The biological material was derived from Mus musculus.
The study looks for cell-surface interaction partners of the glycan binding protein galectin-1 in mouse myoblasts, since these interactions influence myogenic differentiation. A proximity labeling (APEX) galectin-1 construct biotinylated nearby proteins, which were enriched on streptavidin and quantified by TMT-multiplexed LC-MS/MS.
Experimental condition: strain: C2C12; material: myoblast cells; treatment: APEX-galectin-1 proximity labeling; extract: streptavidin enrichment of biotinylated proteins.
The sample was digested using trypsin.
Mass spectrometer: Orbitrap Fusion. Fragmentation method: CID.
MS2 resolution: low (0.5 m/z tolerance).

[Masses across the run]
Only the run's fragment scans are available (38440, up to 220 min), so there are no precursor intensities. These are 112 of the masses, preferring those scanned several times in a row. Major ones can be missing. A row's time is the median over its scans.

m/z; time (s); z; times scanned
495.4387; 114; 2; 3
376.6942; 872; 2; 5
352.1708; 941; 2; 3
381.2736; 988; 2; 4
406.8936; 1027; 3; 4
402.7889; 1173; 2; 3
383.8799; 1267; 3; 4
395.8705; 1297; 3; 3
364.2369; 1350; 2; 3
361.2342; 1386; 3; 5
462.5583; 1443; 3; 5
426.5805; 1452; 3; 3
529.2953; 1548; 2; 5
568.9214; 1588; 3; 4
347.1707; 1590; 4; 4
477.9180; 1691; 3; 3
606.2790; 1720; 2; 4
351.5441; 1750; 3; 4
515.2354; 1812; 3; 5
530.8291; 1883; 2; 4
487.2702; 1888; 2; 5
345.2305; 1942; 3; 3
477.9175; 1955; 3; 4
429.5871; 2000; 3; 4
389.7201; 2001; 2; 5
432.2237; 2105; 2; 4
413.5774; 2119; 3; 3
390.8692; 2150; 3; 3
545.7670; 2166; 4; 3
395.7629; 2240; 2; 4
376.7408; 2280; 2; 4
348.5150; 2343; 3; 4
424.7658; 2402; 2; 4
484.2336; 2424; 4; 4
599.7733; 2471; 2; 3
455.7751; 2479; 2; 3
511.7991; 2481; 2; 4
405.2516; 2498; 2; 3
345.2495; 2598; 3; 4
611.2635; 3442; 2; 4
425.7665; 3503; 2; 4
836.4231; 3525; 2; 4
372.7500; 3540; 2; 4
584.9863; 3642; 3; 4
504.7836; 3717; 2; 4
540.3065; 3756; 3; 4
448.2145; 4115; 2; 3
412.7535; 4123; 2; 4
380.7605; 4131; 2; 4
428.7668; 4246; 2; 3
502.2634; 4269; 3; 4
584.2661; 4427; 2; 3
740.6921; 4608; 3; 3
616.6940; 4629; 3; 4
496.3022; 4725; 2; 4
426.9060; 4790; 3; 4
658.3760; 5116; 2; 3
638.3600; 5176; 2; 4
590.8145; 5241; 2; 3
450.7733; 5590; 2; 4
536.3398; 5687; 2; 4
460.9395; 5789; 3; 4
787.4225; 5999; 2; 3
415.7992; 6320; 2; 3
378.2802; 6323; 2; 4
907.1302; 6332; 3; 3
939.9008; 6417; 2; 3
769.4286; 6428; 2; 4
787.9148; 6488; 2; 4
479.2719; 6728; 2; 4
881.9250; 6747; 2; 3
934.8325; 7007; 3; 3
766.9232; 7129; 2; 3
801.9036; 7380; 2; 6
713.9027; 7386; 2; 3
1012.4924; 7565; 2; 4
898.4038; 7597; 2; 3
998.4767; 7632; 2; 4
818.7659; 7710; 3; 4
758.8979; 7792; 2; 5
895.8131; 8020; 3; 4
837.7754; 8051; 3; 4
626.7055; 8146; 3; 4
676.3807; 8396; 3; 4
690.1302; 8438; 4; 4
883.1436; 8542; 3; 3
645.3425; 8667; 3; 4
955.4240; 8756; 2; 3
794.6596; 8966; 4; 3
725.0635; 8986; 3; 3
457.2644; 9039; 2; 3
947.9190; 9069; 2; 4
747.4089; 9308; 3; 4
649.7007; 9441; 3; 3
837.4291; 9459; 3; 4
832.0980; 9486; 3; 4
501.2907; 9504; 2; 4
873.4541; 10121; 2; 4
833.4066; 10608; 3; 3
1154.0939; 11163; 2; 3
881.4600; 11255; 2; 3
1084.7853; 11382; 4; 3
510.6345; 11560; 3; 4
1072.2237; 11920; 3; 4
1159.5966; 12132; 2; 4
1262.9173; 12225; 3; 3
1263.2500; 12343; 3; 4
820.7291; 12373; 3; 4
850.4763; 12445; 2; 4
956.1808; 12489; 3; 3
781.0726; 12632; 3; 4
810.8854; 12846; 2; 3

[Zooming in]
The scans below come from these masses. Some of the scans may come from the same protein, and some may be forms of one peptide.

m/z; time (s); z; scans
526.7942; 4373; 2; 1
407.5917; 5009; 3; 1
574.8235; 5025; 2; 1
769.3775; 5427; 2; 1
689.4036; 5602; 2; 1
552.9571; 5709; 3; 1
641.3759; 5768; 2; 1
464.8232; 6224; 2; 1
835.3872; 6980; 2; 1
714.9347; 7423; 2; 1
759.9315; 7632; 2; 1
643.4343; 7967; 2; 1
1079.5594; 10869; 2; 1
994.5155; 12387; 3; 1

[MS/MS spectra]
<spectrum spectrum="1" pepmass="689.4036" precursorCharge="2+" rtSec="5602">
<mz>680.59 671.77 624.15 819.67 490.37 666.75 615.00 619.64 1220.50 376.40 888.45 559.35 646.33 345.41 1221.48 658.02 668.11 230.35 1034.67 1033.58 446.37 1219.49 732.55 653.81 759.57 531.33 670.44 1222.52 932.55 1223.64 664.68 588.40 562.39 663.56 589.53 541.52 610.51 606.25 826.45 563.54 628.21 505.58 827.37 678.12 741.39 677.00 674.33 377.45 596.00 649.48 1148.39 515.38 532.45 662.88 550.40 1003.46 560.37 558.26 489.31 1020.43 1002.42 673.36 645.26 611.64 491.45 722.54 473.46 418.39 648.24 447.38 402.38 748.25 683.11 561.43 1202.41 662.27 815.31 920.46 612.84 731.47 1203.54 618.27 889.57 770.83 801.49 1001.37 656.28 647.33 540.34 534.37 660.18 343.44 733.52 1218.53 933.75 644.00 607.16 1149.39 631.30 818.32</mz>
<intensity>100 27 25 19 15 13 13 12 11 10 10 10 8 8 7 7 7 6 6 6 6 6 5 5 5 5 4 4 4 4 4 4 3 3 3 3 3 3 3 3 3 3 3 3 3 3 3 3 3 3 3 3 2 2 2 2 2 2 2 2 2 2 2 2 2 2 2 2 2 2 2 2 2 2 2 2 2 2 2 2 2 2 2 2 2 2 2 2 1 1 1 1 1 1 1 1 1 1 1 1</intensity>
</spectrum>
Identified fragments:
m/z 345.41: b1
m/z 376.40: y1
m/z 377.45: y1 13C
m/z 446.37: b2
m/z 447.38: b2 13C
m/z 490.37: y2
m/z 491.45: y2 13C
m/z 531.33: a3
m/z 541.52: b3-H2O
m/z 559.35: b3
m/z 560.37: b3 13C
m/z 619.64: y3
m/z 646.33: b4
m/z 647.33: b4 13C
m/z 680.59: prec-H2O^2
m/z 732.55: y4
m/z 733.52: y4 13C
m/z 759.57: b5
m/z 819.67: y5
m/z 888.45: b6
m/z 889.57: b6 13C
m/z 932.55: y6
m/z 1033.58: y7
Top hit: (tmt)-DTISIENK(tmt)
Probability: 0.99

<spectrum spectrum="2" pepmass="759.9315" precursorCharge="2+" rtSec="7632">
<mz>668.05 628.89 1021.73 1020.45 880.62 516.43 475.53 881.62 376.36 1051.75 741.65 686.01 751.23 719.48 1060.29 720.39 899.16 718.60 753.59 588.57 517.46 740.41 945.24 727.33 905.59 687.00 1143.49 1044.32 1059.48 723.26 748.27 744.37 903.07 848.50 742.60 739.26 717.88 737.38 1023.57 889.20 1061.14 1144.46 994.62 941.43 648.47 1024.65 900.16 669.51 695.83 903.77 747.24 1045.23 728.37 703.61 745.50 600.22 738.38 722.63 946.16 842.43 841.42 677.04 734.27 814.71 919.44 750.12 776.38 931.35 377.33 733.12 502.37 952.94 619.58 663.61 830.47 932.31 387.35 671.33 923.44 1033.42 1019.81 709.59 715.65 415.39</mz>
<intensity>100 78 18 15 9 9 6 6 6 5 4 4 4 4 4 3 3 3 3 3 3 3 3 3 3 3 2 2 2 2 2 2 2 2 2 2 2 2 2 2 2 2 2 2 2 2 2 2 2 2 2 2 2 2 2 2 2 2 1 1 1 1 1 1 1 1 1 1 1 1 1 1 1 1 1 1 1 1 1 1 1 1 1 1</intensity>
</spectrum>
Identified fragments:
m/z 376.36: y1
m/z 377.33: y1 13C
m/z 475.53: y2
m/z 588.57: y3
m/z 668.05: y10^2
m/z 719.48: y4
m/z 751.23: prec-H2O^2
m/z 1143.49: b11
m/z 1144.46: b11 13C
Top hit: LAPGFNAEMIVK(tmt)
Probability: 0.99

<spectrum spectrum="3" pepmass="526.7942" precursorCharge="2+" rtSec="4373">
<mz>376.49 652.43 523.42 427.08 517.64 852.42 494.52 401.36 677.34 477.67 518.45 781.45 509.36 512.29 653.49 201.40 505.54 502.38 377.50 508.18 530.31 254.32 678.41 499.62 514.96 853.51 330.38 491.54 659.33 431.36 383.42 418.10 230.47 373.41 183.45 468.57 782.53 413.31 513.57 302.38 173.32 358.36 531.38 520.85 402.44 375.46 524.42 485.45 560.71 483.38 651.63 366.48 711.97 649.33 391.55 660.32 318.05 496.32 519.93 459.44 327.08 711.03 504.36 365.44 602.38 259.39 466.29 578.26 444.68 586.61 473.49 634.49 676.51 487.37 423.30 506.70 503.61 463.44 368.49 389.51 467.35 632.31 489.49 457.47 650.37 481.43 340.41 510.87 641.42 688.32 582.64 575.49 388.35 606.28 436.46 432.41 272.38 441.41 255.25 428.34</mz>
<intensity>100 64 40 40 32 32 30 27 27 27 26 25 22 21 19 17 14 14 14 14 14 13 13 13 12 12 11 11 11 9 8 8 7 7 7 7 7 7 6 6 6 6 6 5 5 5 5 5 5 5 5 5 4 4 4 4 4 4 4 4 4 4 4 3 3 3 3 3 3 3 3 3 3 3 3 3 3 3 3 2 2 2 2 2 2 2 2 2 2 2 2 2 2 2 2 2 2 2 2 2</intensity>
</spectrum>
Identified fragments:
m/z 254.32: b3-H2O
m/z 358.36: y1-H2O
m/z 376.49: y1
m/z 377.50: y1 13C
m/z 401.36: b4
m/z 402.44: b4 13C
m/z 427.08: y5^2
m/z 512.29: b5-H2O
m/z 517.64: prec-H2O^2
m/z 523.42: y2
m/z 524.42: y2 13C
m/z 530.31: b5
m/z 531.38: b5 13C
m/z 652.43: y3
m/z 653.49: y3 13C
m/z 659.33: b6-H2O
m/z 660.32: b6-H2O 13C
m/z 677.34: b6
m/z 678.41: b6 13C
m/z 781.45: y4
m/z 782.53: y4 13C
m/z 852.42: y5
m/z 853.51: y5 13C
Top hit: VTAEEFK(tmt)
Probability: 0.99

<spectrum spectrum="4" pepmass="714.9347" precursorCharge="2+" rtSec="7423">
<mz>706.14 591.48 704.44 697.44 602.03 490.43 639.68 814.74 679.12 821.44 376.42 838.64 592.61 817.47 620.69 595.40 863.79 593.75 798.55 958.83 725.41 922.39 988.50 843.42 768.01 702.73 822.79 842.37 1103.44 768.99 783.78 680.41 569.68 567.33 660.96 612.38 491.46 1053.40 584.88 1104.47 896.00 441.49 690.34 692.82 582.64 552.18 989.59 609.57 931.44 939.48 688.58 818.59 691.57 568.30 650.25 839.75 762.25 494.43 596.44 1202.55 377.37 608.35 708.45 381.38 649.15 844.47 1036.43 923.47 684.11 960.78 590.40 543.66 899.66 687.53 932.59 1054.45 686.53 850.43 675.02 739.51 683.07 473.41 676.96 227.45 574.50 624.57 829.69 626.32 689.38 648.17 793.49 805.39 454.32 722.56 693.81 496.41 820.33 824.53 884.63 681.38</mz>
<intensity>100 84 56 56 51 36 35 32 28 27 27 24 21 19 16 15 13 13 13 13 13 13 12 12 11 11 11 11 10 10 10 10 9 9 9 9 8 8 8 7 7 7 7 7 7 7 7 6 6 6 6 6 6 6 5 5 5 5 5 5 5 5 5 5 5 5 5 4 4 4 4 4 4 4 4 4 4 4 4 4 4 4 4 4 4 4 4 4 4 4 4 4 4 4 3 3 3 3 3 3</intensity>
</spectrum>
Identified fragments:
m/z 376.42: y1
m/z 377.37: y1 13C
m/z 441.49: b4
m/z 473.41: y2-NH3
m/z 490.43: y2
m/z 491.46: y2 13C
m/z 591.48: y3
m/z 592.61: y3 13C
m/z 595.40: b6-NH3
m/z 596.44: b6-NH3 13C
m/z 602.03: y9^2
m/z 612.38: b6
m/z 686.53: y4-H2O
m/z 687.53: y4-NH3
m/z 704.44: y4
m/z 706.14: prec-H2O^2
m/z 708.45: b7-NH3
m/z 725.41: b7
m/z 817.47: y5
m/z 818.59: y5 13C
m/z 821.44: b8-NH3
m/z 838.64: b8
m/z 839.75: b8 13C
m/z 939.48: b9
m/z 988.50: y7
m/z 989.59: y7 13C
m/z 1103.44: y8
m/z 1104.47: y8 13C
Top hit: LIVDGNLLTNK(tmt)
Probability: 0.99

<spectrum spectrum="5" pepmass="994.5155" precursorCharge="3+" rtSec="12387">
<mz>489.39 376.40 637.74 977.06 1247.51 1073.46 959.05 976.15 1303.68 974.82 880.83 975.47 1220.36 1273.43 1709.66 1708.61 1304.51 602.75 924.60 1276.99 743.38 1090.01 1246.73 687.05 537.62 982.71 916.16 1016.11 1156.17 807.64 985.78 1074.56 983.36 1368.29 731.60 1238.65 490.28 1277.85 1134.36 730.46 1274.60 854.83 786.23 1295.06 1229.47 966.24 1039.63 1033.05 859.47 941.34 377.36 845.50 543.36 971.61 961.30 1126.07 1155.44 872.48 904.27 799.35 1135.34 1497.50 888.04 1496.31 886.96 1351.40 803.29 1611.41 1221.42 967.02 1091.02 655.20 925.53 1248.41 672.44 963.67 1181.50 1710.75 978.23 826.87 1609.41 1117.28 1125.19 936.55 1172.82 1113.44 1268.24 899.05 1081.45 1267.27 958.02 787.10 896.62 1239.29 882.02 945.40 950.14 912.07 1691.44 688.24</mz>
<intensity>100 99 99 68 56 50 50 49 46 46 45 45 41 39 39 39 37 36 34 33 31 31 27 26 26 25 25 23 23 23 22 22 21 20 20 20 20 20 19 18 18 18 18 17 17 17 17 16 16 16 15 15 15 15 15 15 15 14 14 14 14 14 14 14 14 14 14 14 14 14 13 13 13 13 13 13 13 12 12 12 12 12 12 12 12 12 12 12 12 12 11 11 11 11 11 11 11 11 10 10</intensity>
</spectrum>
Identified fragments:
m/z 376.40: y1
m/z 377.36: y1 13C
m/z 489.39: y2
m/z 490.28: y2 13C
m/z 543.36: b5
m/z 655.20: b6-NH3
m/z 672.44: b6
m/z 687.05: y10^2
m/z 730.46: y4
m/z 743.38: y11^2
m/z 786.23: b7-NH3
m/z 787.10: b7-NH3 13C
m/z 803.29: b7
m/z 807.64: y12^2
m/z 845.50: y5
m/z 854.83: b15^2
m/z 880.83: y13^2
m/z 904.27: b8
m/z 924.60: y14^2
m/z 974.82: y15^2
m/z 1039.63: y16^2
m/z 1073.46: y7
m/z 1074.56: y7 13C
m/z 1090.01: y17^2
m/z 1134.36: b10
m/z 1135.34: b10 13C
m/z 1155.44: y18^2
m/z 1220.36: y19^2
m/z 1247.51: b22^2
m/z 1273.43: y9
m/z 1274.60: y9 13C
m/z 1276.99: y20^2
m/z 1303.68: b23^2
m/z 1708.61: b15
m/z 1709.66: b15 13C
Top hit: DNSILEMTETSFQIVSLNNDQLLK(tmt)
Probability: 0.99

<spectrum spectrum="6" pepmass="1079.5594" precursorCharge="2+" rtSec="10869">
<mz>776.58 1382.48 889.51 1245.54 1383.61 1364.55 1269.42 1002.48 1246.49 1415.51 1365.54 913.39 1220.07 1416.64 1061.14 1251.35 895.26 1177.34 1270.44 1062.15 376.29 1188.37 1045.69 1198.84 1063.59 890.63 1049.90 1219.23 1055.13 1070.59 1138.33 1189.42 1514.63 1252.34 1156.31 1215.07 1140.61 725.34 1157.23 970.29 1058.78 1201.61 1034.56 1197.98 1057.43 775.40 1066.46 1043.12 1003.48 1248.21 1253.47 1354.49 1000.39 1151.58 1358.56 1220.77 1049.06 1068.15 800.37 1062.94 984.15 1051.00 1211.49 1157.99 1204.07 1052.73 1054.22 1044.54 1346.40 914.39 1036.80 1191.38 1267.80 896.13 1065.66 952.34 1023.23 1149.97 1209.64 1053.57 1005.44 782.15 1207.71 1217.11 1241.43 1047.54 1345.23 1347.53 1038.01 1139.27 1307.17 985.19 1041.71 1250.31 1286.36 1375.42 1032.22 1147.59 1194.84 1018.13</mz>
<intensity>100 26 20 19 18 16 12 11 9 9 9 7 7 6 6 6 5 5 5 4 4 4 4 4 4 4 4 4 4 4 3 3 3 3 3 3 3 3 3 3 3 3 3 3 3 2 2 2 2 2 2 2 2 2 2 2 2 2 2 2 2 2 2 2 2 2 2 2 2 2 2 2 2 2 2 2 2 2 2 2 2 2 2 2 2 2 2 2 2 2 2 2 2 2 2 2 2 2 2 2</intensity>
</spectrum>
Identified fragments:
m/z 376.29: y1
m/z 725.34: b6-H2O
m/z 776.58: y5
m/z 800.37: b7
m/z 889.51: y6
m/z 890.63: y6 13C
m/z 895.26: b8-H2O
m/z 896.13: b8-H2O 13C
m/z 913.39: b8
m/z 914.39: b8 13C
m/z 970.29: b9
m/z 1002.48: y7
m/z 1003.48: y7 13C
m/z 1138.33: b10-H2O
m/z 1139.27: b10-H2O 13C
m/z 1156.31: b10
m/z 1245.54: y9
m/z 1246.49: y9 13C
m/z 1251.35: b11-H2O
m/z 1252.34: b11-H2O 13C
m/z 1269.42: b11
m/z 1270.44: b11 13C
m/z 1358.56: y10
m/z 1364.55: b12-H2O
m/z 1365.54: b12-H2O 13C
m/z 1382.48: b12
m/z 1383.61: b12 13C
m/z 1415.51: y11
m/z 1416.64: y11 13C
m/z 1514.63: y12
Top hit: TYDTYVGIGWLIPGMDK(tmt)
Probability: 0.99

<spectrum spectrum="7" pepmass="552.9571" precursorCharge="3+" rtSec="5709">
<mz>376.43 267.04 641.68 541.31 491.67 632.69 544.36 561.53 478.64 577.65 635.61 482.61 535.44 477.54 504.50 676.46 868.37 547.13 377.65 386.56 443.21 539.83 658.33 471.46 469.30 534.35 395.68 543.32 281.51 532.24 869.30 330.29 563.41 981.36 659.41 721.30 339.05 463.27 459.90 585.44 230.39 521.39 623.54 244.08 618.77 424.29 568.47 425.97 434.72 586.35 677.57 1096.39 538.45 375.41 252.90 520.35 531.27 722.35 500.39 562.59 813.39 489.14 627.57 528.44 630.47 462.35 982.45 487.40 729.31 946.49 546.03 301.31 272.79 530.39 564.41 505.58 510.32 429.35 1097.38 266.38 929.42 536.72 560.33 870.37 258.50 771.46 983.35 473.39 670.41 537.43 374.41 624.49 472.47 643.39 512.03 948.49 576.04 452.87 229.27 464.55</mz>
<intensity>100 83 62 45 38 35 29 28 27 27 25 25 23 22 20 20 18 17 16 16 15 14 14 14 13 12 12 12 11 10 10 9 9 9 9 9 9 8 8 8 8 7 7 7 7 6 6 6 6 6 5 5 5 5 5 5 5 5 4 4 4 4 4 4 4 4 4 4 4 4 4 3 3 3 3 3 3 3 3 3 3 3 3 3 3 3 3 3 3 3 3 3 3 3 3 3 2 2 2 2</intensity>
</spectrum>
Identified fragments:
m/z 281.51: y3^2
m/z 301.31: b2
m/z 339.05: y4^2
m/z 376.43: y1
m/z 482.61: b8-H2O^2
m/z 487.40: y2-NH3
m/z 491.67: b8^2
m/z 504.50: y2
m/z 505.58: y2 13C
m/z 547.13: prec-H2O^3
m/z 561.53: y3
m/z 562.59: y3 13C
m/z 563.41: b4
m/z 564.41: b4 13C
m/z 577.65: b10^2
m/z 632.69: b11-H2O^2
m/z 641.68: b11^2
m/z 676.46: y4
m/z 677.57: y4 13C
Top hit: YHYVGTFLDGQK(tmt)
Probability: 0.99

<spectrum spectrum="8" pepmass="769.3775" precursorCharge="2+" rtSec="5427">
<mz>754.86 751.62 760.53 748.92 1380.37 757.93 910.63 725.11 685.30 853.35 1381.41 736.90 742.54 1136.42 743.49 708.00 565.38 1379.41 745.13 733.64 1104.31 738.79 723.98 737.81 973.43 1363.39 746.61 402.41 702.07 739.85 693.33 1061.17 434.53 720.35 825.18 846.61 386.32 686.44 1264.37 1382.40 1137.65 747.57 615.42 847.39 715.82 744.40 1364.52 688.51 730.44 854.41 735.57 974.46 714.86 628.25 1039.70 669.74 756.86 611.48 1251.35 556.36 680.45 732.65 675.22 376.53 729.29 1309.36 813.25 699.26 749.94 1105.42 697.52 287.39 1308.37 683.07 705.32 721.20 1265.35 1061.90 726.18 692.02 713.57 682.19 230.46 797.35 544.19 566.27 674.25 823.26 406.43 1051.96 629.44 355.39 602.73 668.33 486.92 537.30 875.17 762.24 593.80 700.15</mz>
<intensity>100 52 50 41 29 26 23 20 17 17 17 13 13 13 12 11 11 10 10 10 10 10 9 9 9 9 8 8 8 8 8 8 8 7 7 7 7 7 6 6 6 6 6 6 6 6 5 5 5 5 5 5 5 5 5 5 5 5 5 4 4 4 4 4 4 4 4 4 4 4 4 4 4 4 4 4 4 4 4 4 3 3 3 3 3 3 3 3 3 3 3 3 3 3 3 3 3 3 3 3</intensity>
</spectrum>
Identified fragments:
m/z 402.41: y3
m/z 537.30: a3
m/z 565.38: b3
m/z 566.27: b3 13C
m/z 628.25: y5
m/z 668.33: y6-NH3
m/z 685.30: y6
m/z 686.44: y6 13C
m/z 725.11: b4
m/z 726.18: b4 13C
m/z 760.53: prec-H2O^2
m/z 813.25: y7
m/z 853.35: b5
m/z 854.41: b5 13C
m/z 973.43: y8
m/z 974.46: y8 13C
m/z 1104.31: y9
m/z 1105.42: y9 13C
m/z 1136.42: b8
m/z 1363.39: b10
m/z 1364.52: b10 13C
Top hit: (tmt)-GFMC(cam)QGPEQVR
Probability: 0.99

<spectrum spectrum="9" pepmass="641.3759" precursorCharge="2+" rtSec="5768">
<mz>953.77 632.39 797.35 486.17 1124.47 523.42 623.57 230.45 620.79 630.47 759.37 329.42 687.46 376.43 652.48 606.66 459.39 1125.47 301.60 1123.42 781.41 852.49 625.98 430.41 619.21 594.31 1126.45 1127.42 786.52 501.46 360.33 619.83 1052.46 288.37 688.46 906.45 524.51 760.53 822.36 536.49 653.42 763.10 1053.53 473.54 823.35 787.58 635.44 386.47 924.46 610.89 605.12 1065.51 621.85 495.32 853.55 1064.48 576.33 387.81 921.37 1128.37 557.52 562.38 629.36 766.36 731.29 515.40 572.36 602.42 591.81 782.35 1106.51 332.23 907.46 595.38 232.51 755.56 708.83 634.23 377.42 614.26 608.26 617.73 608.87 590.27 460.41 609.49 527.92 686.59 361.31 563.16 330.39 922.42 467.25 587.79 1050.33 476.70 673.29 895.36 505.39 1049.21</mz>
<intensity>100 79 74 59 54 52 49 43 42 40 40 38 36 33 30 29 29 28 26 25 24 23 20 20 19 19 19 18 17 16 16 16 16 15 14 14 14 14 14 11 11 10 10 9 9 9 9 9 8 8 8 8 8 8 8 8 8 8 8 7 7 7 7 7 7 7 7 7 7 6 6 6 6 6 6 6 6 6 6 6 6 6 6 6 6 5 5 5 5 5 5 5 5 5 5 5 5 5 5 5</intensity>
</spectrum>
Relative to scan 3, this peptide measures about 229.16 Da heavier. Recurring here: scan 3's y1, y2, y3, y4 and y5. Moved by the same mass: that scan's b4 to 630.47, b5 to 759.37, b6 to 906.45.
Identified fragments:
m/z 329.42: b1
m/z 376.43: y1
m/z 377.42: y1 13C
m/z 430.41: b2
m/z 473.54: a3
m/z 501.46: b3
m/z 505.39: y2-H2O
m/z 523.42: y2
m/z 524.51: y2 13C
m/z 602.42: a4
m/z 630.47: b4
m/z 632.39: prec-H2O^2
m/z 635.44: y3-NH3
m/z 652.48: y3
m/z 653.42: y3 13C
m/z 759.37: b5
m/z 760.53: b5 13C
m/z 781.41: y4
m/z 782.35: y4 13C
m/z 852.49: y5
m/z 853.55: y5 13C
m/z 906.45: b6
m/z 907.46: b6 13C
m/z 953.77: y6
Top hit: (tmt)-VTAEEFK(tmt)
Probability: 0.98

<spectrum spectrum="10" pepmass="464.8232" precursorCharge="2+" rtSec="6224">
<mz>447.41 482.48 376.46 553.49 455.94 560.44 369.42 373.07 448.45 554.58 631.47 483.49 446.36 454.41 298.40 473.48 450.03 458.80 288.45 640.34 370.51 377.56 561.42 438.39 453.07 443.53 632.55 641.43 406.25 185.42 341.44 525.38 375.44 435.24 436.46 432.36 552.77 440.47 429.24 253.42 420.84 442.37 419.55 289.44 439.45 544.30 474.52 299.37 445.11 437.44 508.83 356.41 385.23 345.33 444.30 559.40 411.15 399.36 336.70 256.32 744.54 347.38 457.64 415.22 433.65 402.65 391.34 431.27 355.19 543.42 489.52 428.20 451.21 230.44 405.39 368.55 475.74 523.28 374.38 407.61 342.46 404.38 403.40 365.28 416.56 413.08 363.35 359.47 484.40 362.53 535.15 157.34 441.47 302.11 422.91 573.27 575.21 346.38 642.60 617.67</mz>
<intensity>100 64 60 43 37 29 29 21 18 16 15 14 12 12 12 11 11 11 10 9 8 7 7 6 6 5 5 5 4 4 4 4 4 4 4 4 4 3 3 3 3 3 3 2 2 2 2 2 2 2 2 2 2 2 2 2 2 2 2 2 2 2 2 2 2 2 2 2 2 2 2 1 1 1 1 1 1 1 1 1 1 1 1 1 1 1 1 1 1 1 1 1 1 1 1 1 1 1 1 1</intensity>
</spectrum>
Identified fragments:
m/z 298.40: b3
m/z 369.42: b4
m/z 370.51: b4 13C
m/z 373.07: y5^2
m/z 376.46: y1
m/z 377.56: y1 13C
m/z 447.41: y2
m/z 448.45: y2 13C
m/z 454.41: a5
m/z 455.94: prec-H2O^2
m/z 482.48: b5
m/z 483.49: b5 13C
m/z 553.49: b6
m/z 554.58: b6 13C
m/z 560.44: y3
m/z 561.42: y3 13C
m/z 631.47: y4
m/z 632.55: y4 13C
Top hit: ALLALAK(tmt)
Probability: 0.95

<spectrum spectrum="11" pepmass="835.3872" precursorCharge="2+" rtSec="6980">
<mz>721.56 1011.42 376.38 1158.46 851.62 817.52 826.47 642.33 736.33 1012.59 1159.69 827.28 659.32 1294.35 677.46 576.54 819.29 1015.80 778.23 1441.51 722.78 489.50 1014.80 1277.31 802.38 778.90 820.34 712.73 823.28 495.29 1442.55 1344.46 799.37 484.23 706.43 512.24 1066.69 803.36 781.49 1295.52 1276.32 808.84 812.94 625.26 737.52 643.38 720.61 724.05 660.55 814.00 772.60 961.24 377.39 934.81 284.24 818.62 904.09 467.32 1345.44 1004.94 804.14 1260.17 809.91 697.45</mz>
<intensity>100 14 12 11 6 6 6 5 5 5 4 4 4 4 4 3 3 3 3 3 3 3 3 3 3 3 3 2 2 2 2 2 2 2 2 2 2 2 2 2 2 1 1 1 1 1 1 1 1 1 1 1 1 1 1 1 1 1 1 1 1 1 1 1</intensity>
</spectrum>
Identified fragments:
m/z 376.38: y1
m/z 377.39: y1 13C
m/z 484.23: a4
m/z 489.50: y2
m/z 495.29: b4-NH3
m/z 512.24: b4
m/z 576.54: y3
m/z 642.33: b5-NH3
m/z 643.38: b5-NH3 13C
m/z 659.32: b5
m/z 721.56: y9^2
m/z 736.33: y4
m/z 737.52: y4 13C
m/z 802.38: b6-NH3
m/z 803.36: b6-NH3 13C
m/z 819.29: b6
m/z 826.47: prec-H2O^2
m/z 851.62: y5
m/z 1011.42: y6
m/z 1012.59: y6 13C
m/z 1158.46: y7
m/z 1277.31: b10-NH3
m/z 1294.35: b10
m/z 1295.52: b10 13C
m/z 1344.46: y8
m/z 1345.44: y8 13C
m/z 1441.51: y9
m/z 1442.55: y9 13C
Top hit: NNPWFC(cam)DC(cam)SIK(tmt)
Probability: 0.99

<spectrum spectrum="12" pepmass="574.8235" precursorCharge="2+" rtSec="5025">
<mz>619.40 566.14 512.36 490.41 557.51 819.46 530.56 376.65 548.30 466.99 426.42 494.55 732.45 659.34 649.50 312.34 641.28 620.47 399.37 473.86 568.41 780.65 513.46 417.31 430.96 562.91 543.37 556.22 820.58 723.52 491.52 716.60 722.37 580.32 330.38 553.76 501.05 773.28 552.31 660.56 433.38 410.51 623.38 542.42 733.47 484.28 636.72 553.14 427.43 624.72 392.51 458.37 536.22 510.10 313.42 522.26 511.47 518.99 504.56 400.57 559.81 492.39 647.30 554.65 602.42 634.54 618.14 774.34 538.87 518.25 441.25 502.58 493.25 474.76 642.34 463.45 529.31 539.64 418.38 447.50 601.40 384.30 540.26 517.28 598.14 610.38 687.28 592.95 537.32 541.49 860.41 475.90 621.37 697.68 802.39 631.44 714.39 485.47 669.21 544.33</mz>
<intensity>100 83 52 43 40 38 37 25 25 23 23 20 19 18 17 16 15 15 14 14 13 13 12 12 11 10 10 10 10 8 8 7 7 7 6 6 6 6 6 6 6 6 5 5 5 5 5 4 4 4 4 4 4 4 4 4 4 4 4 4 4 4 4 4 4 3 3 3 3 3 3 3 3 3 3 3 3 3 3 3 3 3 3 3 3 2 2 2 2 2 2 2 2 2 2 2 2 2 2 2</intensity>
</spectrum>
Against scan 1, this peptide measures about 229.16 Da lighter. Recurring here: scan 1's y2, y3, y4 and y5. Moved by the same mass: that scan's b4 to 417.31, b5 to 530.56, b6 to 659.34.
Identified fragments:
m/z 312.34: b3-H2O
m/z 399.37: b4-H2O
m/z 400.57: b4-H2O 13C
m/z 417.31: b4
m/z 418.38: b4 13C
m/z 466.99: y6^2
m/z 490.41: y2
m/z 491.52: y2 13C
m/z 512.36: b5-H2O
m/z 513.46: b5-H2O 13C
m/z 530.56: b5
m/z 566.14: prec-H2O^2
m/z 619.40: y3
m/z 620.47: y3 13C
m/z 641.28: b6-H2O
m/z 642.34: b6-H2O 13C
m/z 659.34: b6
m/z 732.45: y4
m/z 733.47: y4 13C
m/z 819.46: y5
m/z 820.58: y5 13C
Top hit: DTISIENK(tmt)
Probability: 0.99

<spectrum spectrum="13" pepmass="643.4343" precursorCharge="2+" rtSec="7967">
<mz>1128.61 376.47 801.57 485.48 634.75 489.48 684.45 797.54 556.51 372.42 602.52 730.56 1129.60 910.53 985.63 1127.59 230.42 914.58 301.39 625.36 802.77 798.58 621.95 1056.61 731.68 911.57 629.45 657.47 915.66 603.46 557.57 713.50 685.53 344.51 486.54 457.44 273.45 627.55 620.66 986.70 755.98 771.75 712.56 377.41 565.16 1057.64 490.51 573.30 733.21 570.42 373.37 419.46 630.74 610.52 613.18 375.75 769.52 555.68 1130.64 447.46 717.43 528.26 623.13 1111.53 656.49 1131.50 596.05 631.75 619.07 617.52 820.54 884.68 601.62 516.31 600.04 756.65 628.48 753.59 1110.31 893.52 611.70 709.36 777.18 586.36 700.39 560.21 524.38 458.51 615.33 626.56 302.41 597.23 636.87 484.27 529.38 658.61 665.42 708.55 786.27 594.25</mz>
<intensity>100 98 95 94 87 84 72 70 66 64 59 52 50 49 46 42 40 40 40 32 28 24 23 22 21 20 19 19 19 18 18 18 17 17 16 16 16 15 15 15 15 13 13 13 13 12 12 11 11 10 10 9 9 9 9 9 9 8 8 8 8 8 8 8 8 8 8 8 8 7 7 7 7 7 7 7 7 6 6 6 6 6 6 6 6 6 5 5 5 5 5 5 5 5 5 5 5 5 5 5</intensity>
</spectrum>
Identified fragments:
m/z 273.45: a1
m/z 301.39: b1
m/z 344.51: a2
m/z 372.42: b2
m/z 373.37: b2 13C
m/z 376.47: y1
m/z 377.41: y1 13C
m/z 457.44: a3
m/z 485.48: b3
m/z 486.54: b3 13C
m/z 489.48: y2
m/z 490.51: y2 13C
m/z 556.51: b4
m/z 557.57: b4 13C
m/z 602.52: y3
m/z 603.46: y3 13C
m/z 634.75: prec-H2O^2
m/z 656.49: a5
m/z 684.45: b5
m/z 685.53: b5 13C
m/z 713.50: y4-NH3
m/z 730.56: y4
m/z 731.68: y4 13C
m/z 797.54: b6
m/z 798.58: b6 13C
m/z 801.57: y5
m/z 802.77: y5 13C
m/z 893.52: b7-NH3
m/z 910.53: b7
m/z 911.57: b7 13C
m/z 914.58: y6
m/z 915.66: y6 13C
m/z 985.63: y7
m/z 986.70: y7 13C
Top hit: (tmt)-AALAQLLK(tmt)
Probability: 0.99

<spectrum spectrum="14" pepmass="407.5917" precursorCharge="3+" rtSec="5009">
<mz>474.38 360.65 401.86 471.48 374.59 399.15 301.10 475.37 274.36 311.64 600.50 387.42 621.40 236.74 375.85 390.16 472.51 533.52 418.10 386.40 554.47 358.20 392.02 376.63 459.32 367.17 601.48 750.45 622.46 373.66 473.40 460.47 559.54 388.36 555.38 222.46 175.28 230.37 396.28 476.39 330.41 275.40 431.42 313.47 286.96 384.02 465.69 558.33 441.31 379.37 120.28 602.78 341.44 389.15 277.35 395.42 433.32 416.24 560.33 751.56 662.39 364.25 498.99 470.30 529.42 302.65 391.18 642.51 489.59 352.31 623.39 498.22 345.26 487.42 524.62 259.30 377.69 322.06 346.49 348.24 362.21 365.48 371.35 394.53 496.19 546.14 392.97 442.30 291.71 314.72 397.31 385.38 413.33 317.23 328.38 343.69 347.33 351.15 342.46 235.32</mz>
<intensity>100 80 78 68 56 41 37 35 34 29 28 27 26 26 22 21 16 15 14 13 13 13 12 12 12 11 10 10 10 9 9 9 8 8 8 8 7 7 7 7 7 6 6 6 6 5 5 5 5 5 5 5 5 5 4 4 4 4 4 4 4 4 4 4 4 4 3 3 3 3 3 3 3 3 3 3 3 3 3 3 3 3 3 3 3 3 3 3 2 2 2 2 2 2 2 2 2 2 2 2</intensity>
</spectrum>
Identified fragments:
m/z 175.28: y1
m/z 274.36: y2
m/z 301.10: b3^2
m/z 311.64: y5^2
m/z 374.59: b4^2
m/z 375.85: y6^2
m/z 387.42: y3
m/z 388.36: y3 13C
m/z 401.86: prec-H2O^3
m/z 418.10: b5^2
m/z 471.48: b2
m/z 472.51: b2 13C
m/z 474.38: y4 or b6^2
m/z 554.47: y7^2
m/z 600.50: b3
m/z 601.48: b3 13C
m/z 621.40: y5
m/z 622.46: y5 13C
m/z 750.45: y6
m/z 751.56: y6 13C
Top hit: LK(tmt)EFSIVR
Probability: 0.95

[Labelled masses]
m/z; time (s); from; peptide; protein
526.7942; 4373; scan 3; VTAEEFK(tmt); Fkbp9
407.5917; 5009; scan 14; LK(tmt)EFSIVR; Flrt2
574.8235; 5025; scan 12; DTISIENK(tmt); Fkbp9
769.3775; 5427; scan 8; (tmt)-GFMC(cam)QGPEQVR; Flrt2
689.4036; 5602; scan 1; (tmt)-DTISIENK(tmt); Fkbp9
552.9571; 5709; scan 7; YHYVGTFLDGQK(tmt); Fkbp9
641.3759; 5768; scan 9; (tmt)-VTAEEFK(tmt); Fkbp9
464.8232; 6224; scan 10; ALLALAK(tmt); Anxa1 (or a close relative)
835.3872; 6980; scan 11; NNPWFC(cam)DC(cam)SIK(tmt); Flrt2
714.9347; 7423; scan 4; LIVDGNLLTNK(tmt); Flrt2
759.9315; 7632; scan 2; LAPGFNAEMIVK(tmt); Fkbp9
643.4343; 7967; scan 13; (tmt)-AALAQLLK(tmt); Flrt2
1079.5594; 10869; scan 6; TYDTYVGIGWLIPGMDK(tmt); Fkbp9
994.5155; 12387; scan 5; DNSILEMTETSFQIVSLNNDQLLK(tmt); Flrt2

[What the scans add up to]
- Scans 1, 2, 3, 6, 7, 9 and 12: 5 peptides of Peptidyl-prolyl cis-trans isomerase FKBP9 (Fkbp9, Q9Z247). These scans cover residues 59-70, 192-208, 258-265, 528-539 and 553-559 of its 570 residues.
- Scans 4, 5, 8, 11, 13 and 14: 6 peptides of Leucine-rich repeat transmembrane protein FLRT2 (Flrt2, Q8BLU0). These scans cover residues 127-134, 209-219, 232-239, 309-319, 336-346 and 596-619 of its 660 residues.